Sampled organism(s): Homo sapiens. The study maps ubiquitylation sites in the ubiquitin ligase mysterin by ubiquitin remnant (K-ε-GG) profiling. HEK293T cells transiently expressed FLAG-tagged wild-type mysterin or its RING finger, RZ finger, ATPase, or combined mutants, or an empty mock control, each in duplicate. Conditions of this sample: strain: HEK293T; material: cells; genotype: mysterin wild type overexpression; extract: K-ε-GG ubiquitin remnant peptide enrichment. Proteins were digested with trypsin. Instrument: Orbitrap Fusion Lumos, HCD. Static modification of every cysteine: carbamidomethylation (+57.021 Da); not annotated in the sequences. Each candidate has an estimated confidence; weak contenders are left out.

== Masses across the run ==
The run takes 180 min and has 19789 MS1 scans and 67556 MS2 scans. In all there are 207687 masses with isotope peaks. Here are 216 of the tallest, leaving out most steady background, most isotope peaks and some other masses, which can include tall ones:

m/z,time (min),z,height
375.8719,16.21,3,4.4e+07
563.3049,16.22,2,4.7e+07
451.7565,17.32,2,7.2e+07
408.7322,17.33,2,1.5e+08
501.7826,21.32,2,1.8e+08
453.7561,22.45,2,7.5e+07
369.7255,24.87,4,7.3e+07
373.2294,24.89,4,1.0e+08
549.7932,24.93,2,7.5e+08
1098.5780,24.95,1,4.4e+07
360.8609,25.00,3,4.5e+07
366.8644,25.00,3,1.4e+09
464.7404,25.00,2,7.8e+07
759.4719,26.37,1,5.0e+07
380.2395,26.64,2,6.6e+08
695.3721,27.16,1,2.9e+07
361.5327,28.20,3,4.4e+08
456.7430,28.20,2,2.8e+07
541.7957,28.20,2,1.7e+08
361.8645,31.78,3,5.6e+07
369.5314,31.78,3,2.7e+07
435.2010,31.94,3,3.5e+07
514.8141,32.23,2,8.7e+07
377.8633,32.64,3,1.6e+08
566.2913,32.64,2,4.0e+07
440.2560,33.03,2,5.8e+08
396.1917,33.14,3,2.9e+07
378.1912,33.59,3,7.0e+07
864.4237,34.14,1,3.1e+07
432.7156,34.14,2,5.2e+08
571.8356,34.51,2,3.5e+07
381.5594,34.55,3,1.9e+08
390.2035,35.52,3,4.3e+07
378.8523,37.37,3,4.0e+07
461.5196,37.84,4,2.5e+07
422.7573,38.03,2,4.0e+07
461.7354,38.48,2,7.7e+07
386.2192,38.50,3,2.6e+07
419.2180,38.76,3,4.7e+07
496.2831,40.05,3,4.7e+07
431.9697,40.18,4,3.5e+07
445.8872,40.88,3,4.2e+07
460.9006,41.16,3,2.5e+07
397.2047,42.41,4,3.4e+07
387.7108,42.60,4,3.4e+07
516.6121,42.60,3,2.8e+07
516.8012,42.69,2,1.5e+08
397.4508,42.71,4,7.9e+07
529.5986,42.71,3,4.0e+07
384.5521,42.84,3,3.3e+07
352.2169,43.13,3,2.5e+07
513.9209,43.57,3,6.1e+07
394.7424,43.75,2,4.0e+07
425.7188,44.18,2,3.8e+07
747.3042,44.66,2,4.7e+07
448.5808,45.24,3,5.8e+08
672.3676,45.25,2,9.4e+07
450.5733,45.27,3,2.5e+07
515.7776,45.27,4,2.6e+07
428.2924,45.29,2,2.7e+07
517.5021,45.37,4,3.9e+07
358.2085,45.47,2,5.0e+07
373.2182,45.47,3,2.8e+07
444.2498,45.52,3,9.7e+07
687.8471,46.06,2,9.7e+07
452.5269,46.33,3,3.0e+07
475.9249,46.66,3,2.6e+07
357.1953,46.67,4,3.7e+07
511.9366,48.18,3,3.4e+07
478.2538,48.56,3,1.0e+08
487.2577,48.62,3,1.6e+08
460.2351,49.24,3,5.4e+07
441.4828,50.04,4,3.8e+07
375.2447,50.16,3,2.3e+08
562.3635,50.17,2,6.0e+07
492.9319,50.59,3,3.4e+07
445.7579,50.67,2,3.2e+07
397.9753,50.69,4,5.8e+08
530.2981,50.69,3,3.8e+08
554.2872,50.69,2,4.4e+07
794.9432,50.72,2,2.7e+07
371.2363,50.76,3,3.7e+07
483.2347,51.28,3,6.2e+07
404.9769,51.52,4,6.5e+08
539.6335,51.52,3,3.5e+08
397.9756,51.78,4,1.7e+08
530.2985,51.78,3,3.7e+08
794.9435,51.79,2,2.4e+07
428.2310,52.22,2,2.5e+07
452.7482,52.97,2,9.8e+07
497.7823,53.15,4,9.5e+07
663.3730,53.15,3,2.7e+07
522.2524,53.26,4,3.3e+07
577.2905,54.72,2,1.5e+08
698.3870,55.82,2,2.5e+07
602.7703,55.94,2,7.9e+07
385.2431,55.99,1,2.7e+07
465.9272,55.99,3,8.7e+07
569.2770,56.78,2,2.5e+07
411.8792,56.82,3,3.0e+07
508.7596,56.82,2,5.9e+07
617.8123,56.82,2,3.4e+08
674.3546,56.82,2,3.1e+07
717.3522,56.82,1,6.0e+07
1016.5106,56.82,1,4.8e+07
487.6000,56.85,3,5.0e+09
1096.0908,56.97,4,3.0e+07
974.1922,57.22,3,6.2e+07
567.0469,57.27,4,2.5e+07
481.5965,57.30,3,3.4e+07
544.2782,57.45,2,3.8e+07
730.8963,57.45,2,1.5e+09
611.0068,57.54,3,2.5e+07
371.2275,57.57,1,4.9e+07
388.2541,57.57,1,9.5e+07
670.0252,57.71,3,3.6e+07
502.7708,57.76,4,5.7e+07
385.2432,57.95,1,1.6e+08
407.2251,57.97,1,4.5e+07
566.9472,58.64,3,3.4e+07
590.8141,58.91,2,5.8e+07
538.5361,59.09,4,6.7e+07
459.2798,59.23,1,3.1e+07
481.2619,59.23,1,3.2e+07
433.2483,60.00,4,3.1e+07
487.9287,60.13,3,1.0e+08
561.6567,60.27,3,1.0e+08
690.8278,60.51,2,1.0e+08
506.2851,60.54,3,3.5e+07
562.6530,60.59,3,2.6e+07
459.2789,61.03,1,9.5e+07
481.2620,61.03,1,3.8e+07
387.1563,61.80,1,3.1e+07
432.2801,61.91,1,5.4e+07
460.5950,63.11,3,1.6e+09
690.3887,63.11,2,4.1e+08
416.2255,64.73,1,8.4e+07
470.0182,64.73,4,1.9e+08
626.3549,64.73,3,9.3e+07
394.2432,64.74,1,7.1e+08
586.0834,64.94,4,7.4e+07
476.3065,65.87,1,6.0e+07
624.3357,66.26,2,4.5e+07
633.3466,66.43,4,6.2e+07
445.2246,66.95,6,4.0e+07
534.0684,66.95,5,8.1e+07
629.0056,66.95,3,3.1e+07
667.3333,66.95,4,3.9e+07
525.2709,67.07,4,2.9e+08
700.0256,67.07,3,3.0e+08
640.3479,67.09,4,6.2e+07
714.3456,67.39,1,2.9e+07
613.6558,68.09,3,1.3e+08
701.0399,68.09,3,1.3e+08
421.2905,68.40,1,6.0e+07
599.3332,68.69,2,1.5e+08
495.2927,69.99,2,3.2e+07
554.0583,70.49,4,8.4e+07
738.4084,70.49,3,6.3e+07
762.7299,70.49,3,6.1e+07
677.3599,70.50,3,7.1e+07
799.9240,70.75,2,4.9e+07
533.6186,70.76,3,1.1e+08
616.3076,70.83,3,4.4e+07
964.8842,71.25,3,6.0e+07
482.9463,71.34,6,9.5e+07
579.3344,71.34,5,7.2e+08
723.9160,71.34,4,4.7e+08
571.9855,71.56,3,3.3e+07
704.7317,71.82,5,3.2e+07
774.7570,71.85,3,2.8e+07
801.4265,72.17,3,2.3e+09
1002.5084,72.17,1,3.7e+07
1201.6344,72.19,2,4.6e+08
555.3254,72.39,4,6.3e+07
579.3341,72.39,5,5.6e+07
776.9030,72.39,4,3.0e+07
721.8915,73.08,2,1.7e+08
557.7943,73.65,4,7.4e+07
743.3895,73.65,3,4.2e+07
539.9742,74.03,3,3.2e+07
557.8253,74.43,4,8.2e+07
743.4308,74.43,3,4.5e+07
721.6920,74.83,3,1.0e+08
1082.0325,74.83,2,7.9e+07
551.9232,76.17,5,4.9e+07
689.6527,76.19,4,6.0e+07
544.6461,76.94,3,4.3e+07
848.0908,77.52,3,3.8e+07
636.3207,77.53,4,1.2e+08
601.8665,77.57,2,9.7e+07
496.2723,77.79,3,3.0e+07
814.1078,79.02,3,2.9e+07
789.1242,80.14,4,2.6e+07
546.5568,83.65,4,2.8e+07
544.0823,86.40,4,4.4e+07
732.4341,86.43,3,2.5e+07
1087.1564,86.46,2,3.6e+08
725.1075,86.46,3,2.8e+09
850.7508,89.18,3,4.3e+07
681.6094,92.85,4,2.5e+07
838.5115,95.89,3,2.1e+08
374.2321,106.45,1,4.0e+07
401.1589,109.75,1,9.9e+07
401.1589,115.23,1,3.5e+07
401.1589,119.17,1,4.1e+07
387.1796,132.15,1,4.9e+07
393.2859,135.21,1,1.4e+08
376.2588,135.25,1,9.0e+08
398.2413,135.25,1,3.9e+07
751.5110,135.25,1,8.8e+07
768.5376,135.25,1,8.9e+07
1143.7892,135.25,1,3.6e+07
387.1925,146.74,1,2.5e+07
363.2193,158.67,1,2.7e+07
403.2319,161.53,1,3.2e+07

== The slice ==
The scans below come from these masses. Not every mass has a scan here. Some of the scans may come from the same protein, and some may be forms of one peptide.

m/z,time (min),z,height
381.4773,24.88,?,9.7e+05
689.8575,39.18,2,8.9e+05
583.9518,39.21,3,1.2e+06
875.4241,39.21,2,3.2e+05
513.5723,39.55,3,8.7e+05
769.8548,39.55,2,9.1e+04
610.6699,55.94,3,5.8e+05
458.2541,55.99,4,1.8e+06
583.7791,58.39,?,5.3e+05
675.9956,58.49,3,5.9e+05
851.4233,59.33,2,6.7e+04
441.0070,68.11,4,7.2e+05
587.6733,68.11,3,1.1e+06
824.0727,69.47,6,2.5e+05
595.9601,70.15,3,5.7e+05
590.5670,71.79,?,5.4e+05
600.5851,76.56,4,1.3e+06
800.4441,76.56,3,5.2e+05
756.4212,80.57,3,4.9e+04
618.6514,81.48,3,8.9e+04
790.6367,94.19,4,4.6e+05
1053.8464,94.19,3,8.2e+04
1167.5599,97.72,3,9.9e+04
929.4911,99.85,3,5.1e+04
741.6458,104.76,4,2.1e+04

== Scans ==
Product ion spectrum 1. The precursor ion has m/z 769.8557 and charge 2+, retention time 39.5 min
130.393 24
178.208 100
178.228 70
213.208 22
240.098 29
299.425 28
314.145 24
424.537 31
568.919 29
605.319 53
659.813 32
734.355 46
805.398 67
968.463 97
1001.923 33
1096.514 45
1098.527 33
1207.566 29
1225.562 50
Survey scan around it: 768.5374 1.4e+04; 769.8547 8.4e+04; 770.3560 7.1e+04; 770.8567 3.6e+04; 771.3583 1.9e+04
ID: ANQEQYAEGK[GG]MR (99%)
Protein: Mortality factor 4-like protein 1 (MORF4L1, Q9UBU8)
Interpreted peaks:
314.145 b3
605.319 y4
734.355 y5
805.398 y6
968.463 y7
1096.514 y8
1225.562 y9

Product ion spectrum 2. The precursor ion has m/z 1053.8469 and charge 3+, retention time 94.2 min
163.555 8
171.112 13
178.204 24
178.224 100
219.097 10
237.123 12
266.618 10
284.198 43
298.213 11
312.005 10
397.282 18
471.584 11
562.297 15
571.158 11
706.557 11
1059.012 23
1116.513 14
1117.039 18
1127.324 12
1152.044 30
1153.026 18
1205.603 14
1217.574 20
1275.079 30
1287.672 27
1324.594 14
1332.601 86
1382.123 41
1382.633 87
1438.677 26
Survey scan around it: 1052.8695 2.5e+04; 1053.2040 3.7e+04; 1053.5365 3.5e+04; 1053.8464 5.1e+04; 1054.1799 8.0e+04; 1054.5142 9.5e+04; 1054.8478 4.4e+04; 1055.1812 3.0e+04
ID: VAILVDDMADTCGTICHAADK[GG]LLSAGATR (90%)
Protein: Ribose-phosphate pyrophosphokinase 1 (PRPS1, P60891)
Interpreted peaks:
171.112 b2
284.198 b3
298.213 internal AIL
397.282 b4
562.297 y6
1059.012 y19^2
1116.513 y20^2
1152.044 y21^2
1217.574 y22^2
1275.079 y23^2
1332.601 y24^2
1382.123 y25^2
1382.633 y25^2 iso1
1438.677 y26^2

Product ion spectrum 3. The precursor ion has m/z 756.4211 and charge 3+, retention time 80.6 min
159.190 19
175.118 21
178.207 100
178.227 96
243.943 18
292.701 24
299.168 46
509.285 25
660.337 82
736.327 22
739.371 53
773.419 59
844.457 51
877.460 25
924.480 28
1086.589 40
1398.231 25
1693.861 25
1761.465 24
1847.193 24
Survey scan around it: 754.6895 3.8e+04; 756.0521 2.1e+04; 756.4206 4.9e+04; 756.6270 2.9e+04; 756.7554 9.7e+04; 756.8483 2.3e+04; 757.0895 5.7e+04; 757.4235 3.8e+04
ID: LGQLNIDISNIK[GG]AIGVSNQR (90%)
Protein: Glycerol kinase (GK, P32189)
Interpreted peaks:
175.118 y1
299.168 b3
660.337 y6
773.419 y7
844.457 y8
1086.589 y9

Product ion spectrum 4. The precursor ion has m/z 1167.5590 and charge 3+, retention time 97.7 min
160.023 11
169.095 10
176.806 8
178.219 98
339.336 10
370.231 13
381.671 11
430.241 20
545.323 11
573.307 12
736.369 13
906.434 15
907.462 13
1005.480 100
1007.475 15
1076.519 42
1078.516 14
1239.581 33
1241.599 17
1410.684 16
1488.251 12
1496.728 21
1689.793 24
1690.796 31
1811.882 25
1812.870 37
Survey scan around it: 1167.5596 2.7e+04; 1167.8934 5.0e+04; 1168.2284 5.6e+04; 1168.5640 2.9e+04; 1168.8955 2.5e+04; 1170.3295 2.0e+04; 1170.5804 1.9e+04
ID: LAK[GG]EVGTSYGCYFVPAFSGLYAPYWEPSAR (60%)
Protein: Glycerol kinase (GK, P32189) (or a close relative), if the peptide is right
Interpreted peaks:
430.241 y4
573.307 internal PAFSGL
906.434 y16^2
1005.480 y8
1076.519 y9
1239.581 y10
1496.728 y13
1689.793 b14
1690.796 b14 iso1
1811.882 y16
1812.870 y16 iso1

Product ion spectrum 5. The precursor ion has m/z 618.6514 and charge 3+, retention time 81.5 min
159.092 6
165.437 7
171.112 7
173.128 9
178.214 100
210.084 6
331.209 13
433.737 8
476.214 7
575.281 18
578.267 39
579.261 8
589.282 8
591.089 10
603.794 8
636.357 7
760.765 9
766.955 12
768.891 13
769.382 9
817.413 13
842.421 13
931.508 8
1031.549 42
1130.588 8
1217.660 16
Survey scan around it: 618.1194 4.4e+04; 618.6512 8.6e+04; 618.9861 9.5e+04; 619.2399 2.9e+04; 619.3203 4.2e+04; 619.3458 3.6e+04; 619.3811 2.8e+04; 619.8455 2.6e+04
ID: GIFN[Deamidated]GFSVTLK[GG]EDGVR (85%)
Protein: Solute carrier family 25 member 3 (SLC25A3, Q00325)
Interpreted peaks:
171.112 b2
331.209 y3
575.281 y5
768.891 y13^2
817.413 y6
842.421 y14^2
1031.549 y8
1217.660 y10

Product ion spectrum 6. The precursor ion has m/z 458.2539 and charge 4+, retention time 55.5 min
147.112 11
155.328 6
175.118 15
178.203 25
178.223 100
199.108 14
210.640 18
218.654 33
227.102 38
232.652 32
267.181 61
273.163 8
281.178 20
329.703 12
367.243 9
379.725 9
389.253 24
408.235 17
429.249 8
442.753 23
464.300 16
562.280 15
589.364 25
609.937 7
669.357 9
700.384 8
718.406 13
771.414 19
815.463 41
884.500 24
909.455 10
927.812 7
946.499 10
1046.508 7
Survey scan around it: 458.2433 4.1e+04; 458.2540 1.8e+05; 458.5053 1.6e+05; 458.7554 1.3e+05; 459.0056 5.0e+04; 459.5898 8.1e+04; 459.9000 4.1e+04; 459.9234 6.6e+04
ID: LPRPPPPEMPESLK[GG]K (98%)
Protein: Solute carrier family 25 member 3 (SLC25A3, Q00325)
Interpreted peaks:
147.112 y1
175.118 b3-18^2
199.108 internal PE-28
227.102 internal PE
232.652 b4^2
281.178 b5^2
329.703 b6^2
367.243 b3
389.253 y2
408.235 y6^2
442.753 b8^2
464.300 b4
589.364 y4
669.357 internal PESLK[GG]
718.406 y5
815.463 y6
884.500 b8
946.499 y7

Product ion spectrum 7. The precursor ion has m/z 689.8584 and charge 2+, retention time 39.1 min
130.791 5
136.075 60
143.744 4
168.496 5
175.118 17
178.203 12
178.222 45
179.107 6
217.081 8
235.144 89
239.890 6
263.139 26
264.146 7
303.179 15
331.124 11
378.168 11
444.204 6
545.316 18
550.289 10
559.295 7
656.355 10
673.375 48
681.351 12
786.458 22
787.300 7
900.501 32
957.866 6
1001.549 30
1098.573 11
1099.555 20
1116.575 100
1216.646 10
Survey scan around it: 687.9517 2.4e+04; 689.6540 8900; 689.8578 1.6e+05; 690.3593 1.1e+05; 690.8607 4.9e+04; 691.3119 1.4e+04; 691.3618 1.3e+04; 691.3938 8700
ID: YVDTNLQK[GG]QR (99%)
Protein: Mortality factor 4-like protein 1 (MORF4L1, Q9UBU8)
Interpreted peaks:
136.075 immonium Y
175.118 y1
217.081 internal DT
235.144 a2
263.139 b2
303.179 y2
331.124 internal DTN
378.168 b3
545.316 y3
673.375 y4
681.351 parent-17^2
786.458 y5
900.501 y6
1001.549 y7
1098.573 y8-18
1099.555 y8-17
1116.575 y8

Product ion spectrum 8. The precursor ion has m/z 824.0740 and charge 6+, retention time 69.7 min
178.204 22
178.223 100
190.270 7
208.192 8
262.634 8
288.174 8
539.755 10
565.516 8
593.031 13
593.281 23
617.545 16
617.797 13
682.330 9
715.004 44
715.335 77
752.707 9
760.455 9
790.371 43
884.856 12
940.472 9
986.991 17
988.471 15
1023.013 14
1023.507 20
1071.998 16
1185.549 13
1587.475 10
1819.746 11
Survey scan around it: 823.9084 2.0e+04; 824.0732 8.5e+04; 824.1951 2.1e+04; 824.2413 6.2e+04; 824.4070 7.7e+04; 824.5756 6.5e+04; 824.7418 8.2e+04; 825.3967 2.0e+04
ID: unknown

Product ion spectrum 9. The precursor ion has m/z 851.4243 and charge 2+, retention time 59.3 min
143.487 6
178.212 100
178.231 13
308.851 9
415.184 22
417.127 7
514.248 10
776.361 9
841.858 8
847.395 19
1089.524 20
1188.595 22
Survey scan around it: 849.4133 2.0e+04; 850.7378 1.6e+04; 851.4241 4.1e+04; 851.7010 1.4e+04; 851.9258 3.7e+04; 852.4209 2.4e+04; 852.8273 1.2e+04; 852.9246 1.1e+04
ID: DLDAVVK[GG]ATQEENR (90%)
Protein: Transforming acidic coiled-coil-containing protein 3 (TACC3, Q9Y6A5)
Interpreted peaks:
415.184 b4
514.248 b5
776.361 y6
847.395 y7
1089.524 y8
1188.595 y9

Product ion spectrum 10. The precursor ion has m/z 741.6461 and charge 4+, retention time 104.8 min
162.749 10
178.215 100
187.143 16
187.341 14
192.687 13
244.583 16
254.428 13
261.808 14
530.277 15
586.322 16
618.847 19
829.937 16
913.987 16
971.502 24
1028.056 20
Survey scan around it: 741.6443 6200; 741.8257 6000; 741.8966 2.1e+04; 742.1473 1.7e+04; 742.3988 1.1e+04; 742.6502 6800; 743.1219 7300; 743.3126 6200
ID: YTVFGK[GG]VIDGLETLDELEKLPVNEK (60%)
Protein: Peptidyl-prolyl cis-trans isomerase-like 3 (PPIL3, Q9H2H8), if the peptide is right
Interpreted peaks:
586.322 y5
913.987 y16^2
971.502 y17^2
1028.056 y18^2

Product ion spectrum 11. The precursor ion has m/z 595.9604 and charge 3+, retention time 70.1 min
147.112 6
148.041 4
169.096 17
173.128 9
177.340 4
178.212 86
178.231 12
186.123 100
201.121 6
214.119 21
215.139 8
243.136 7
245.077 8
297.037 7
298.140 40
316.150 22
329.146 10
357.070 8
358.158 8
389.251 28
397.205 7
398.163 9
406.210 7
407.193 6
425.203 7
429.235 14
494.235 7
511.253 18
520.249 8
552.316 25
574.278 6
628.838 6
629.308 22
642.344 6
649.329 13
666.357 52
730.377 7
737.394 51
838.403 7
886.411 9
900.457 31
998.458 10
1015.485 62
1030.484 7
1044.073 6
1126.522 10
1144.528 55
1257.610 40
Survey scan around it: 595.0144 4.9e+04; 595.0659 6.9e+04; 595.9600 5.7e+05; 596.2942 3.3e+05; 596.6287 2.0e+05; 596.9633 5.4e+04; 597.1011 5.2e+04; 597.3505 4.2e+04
ID: NVDSILEDYANYK[GG]K (98%)
Protein: Mortality factor 4-like protein 1 (MORF4L1, Q9UBU8)
Interpreted peaks:
147.112 y1
173.128 internal SI-28
186.123 a2
201.121 internal SI
214.119 b2
215.139 internal LE-28
243.136 internal LE
245.077 internal ED
298.140 internal DSI-18
316.150 internal DSI
329.146 b3
389.251 y2
398.163 b4-18
406.210 internal YK[GG]
429.235 internal DSIL
511.253 b5-18
520.249 internal NYK[GG]
552.316 y3
629.308 y9^2
642.344 b6
649.329 y4-17
666.357 y4
737.394 y5
886.411 b8
900.457 y6
998.458 y7-17
1015.485 y7
1126.522 y8-18
1144.528 y8
1257.610 y9

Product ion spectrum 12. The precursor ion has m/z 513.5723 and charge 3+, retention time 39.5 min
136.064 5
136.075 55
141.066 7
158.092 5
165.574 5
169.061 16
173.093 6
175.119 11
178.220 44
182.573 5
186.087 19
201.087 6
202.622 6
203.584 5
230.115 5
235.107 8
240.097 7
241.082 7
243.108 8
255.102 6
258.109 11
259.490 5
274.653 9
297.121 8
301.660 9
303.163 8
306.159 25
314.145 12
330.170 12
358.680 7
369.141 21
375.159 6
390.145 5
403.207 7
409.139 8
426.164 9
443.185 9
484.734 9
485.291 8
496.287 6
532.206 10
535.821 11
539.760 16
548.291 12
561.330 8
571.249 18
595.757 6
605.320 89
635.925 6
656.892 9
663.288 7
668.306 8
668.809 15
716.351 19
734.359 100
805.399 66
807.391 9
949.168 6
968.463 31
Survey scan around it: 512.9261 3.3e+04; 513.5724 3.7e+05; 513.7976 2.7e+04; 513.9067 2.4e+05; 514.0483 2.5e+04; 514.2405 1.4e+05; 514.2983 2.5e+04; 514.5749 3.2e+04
Same neutral mass as scan 1, in a different charge state and at about the same time. Recurring here: that scan's b3, y4, y5, y6 and y7.
ID: ANQEQYAEGK[GG]MR (99%)
Protein: Mortality factor 4-like protein 1 (MORF4L1, Q9UBU8)
Interpreted peaks:
136.075 immonium Y
158.092 a2
169.061 b2-17
173.093 internal AE-28
175.119 y1
186.087 b2
201.087 internal AE
230.115 internal QE-28
235.107 internal YA
240.097 internal QE-18
243.108 internal NQ
258.109 internal QE
274.653 y3^2
297.121 b3-17
303.163 y4^2
306.159 y2
314.145 b3
358.680 y5-18^2
403.207 y6^2
426.164 b4-17
443.185 b4
484.734 y7^2
539.760 y8-18^2
548.291 y3
571.249 b5
605.320 y4
668.306 y10-18^2
668.809 y10-17^2
716.351 y5-18
734.359 y5
805.399 y6
968.463 y7

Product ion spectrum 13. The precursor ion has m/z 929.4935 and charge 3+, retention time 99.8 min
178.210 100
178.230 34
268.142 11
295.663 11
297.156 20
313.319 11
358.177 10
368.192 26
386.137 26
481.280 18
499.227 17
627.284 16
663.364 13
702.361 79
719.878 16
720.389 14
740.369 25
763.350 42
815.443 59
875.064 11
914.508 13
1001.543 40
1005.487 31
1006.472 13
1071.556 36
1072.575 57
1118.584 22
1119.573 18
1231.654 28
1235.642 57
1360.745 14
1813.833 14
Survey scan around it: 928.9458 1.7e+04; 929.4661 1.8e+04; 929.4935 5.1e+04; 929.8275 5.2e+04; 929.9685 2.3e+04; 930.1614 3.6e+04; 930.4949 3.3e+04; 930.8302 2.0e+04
ID: SK[GG]QNWSLLPAQAIYASVLPGELMR (90%)
Protein: Replication factor C subunit 1 (RFC1, P35251)
Interpreted peaks:
297.156 internal PAQ
368.192 internal PAQA
481.280 internal PAQAI
702.361 y6
719.878 b12^2
815.443 y7
914.508 y8
1001.543 y9
1071.556 b8
1072.575 y10
1235.642 y11

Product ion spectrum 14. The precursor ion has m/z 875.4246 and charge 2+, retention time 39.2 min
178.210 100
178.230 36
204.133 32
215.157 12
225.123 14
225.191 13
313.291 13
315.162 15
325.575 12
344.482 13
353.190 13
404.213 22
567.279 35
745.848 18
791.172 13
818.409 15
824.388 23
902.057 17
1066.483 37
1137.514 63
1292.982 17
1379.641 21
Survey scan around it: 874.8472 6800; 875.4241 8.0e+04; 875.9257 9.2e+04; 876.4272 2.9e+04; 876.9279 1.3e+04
ID: ELQK[GG]ANQEQYAEGK (99%)
Protein: Mortality factor 4-like protein 1 (MORF4L1, Q9UBU8)
Interpreted peaks:
204.133 y2
225.123 b2-18
315.162 y3-18
404.213 y4
567.279 y5
745.848 y12-17^2
824.388 y7
1066.483 y9
1137.514 y10
1379.641 y11

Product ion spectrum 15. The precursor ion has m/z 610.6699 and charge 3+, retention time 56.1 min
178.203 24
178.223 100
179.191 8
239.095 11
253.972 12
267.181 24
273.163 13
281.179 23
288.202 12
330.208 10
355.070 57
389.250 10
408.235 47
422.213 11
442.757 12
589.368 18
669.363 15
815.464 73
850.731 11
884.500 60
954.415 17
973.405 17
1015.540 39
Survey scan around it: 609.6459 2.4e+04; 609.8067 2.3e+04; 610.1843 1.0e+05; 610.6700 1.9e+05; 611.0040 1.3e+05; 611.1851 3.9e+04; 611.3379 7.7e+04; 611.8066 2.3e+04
Same neutral mass as scan 6, in a different charge state. The peaks in common include that scan's b5^2, b8, b8^2, y2, y4, y6 and y6^2.
ID: LPRPPPPEMPESLK[GG]K (85%)
Protein: Solute carrier family 25 member 3 (SLC25A3, Q00325)
Interpreted peaks:
281.179 b5^2
389.250 y2
408.235 y6^2
442.757 b8^2
589.368 y4
815.464 y6
884.500 b8
1015.540 b9

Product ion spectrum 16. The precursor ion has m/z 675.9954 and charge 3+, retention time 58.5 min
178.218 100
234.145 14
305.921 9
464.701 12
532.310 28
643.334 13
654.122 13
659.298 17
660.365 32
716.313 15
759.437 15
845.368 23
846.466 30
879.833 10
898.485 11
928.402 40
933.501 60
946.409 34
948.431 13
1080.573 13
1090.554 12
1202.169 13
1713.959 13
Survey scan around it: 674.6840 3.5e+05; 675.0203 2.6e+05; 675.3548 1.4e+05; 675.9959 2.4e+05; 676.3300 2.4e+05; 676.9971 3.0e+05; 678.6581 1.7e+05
ID: K[GG]DTEAGETFSSVQANLSK (99%)
Protein: Replication factor C subunit 1 (RFC1, P35251)
Interpreted peaks:
234.145 y2
464.701 b8-18^2
532.310 y5
643.334 y6-17
659.298 b5
660.365 y6
716.313 b6
759.437 y7
845.368 b7
846.466 y8
928.402 b8-18
933.501 y9
946.409 b8
1080.573 y10

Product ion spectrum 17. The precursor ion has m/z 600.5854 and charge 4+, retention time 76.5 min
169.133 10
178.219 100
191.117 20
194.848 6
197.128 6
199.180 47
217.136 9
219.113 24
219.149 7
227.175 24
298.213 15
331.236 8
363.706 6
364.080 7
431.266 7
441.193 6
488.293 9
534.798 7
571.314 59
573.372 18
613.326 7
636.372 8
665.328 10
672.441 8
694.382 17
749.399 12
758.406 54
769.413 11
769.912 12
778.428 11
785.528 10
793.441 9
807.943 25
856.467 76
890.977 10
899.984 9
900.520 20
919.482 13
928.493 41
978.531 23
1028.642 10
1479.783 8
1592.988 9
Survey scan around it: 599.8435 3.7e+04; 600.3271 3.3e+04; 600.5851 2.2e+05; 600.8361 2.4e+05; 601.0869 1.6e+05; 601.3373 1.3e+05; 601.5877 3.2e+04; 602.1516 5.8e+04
ID: IIAFVGSPVEDNEKDLVK[GG]LAK (99%)
Protein: 26S proteasome non-ATPase regulatory subunit 4 (PSMD4, P55036)
Interpreted peaks:
169.133 internal PV-28
191.117 internal AF-28
197.128 internal PV
199.180 a2
219.113 internal AF
227.175 b2
298.213 b3
331.236 y3
431.266 internal IAFV
571.314 y14^3
573.372 y4
636.372 y10^2
672.441 y5
749.399 y12-18^2
758.406 y12^2
785.528 y6
807.943 y13^2
856.467 y14^2
890.977 y15-18^2
899.984 y15^2
919.482 y16-18^2
928.493 y16^2
1028.642 y8

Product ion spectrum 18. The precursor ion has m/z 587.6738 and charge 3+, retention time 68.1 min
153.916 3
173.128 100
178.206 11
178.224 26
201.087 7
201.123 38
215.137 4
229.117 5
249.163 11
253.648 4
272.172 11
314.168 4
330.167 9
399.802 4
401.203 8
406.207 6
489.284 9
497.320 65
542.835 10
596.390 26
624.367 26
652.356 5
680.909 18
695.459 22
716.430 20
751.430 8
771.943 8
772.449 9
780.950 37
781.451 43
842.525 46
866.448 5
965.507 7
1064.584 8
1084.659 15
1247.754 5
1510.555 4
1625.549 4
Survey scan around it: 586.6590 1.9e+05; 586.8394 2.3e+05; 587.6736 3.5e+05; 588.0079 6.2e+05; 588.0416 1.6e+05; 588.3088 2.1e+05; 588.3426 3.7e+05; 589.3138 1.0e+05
ID: TVEALYK[GG]FVVPKPR (99%)
Protein: Solute carrier family 25 member 3 (SLC25A3, Q00325)
Interpreted peaks:
173.128 a2
201.087 internal EA
201.123 b2
229.117 internal VE
249.163 y4^2
272.172 y2
330.167 b3
401.203 b4
406.207 internal YK[GG]
489.284 internal K[GG]FV
497.320 y4
542.835 y8^2
596.390 y5
624.367 y9^2
680.909 y10^2
695.459 y6
716.430 y11^2
771.943 y12-18^2
772.449 y12-18^2 iso1
780.950 y12^2
781.451 y12^2 iso1
842.525 y7
1084.659 y8

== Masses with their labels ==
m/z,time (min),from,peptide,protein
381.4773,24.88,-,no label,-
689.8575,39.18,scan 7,YVDTNLQK[GG]QR,MORF4L1
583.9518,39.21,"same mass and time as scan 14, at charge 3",ELQK[GG]ANQEQYAEGK,MORF4L1
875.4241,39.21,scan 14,ELQK[GG]ANQEQYAEGK,MORF4L1
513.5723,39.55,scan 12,ANQEQYAEGK[GG]MR,MORF4L1
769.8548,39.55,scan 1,ANQEQYAEGK[GG]MR,MORF4L1
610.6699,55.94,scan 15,LPRPPPPEMPESLK[GG]K,SLC25A3
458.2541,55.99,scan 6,LPRPPPPEMPESLK[GG]K,SLC25A3
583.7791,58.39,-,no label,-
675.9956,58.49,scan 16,K[GG]DTEAGETFSSVQANLSK,RFC1
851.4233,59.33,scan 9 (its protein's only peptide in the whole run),DLDAVVK[GG]ATQEENR,TACC3 (rests on one peptide)
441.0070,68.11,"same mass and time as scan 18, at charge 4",TVEALYK[GG]FVVPKPR,SLC25A3
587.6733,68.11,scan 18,TVEALYK[GG]FVVPKPR,SLC25A3
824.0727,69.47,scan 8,no label,-
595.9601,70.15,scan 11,NVDSILEDYANYK[GG]K,MORF4L1
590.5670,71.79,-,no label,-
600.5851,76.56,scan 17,IIAFVGSPVEDNEKDLVK[GG]LAK,PSMD4
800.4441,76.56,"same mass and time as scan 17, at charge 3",IIAFVGSPVEDNEKDLVK[GG]LAK,PSMD4
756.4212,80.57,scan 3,LGQLNIDISNIK[GG]AIGVSNQR,GK
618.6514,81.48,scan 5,GIFN[Deamidated]GFSVTLK[GG]EDGVR,SLC25A3
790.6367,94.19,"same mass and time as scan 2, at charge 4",VAILVDDMADTCGTICHAADK[GG]LLSAGATR,PRPS1
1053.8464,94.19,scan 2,VAILVDDMADTCGTICHAADK[GG]LLSAGATR,PRPS1
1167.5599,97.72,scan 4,LAK[GG]EVGTSYGCYFVPAFSGLYAPYWEPSAR (uncertain),"GK (or a close relative), if the peptide is right"
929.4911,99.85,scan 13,SK[GG]QNWSLLPAQAIYASVLPGELMR,RFC1
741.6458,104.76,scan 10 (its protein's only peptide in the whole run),YTVFGK[GG]VIDGLETLDELEKLPVNEK (uncertain),"PPIL3, if the peptide is right (rests on one peptide)"

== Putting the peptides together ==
- Scans 1, 7, 11, 12 and 14: 4 peptides of Mortality factor 4-like protein 1 (MORF4L1, Q9UBU8). These scans cover residues 104-129 and 228-241 of its 362 residues.
- Scans 5, 6, 15 and 18: 3 peptides of Solute carrier family 25 member 3 (SLC25A3, Q00325). These scans cover residues 102-117, 241-254 and 342-356 of its 362 residues.
- Scans 13 and 16: 2 peptides of Replication factor C subunit 1 (RFC1, P35251). These scans cover residues 243-260 and 927-950 of its 1148 residues.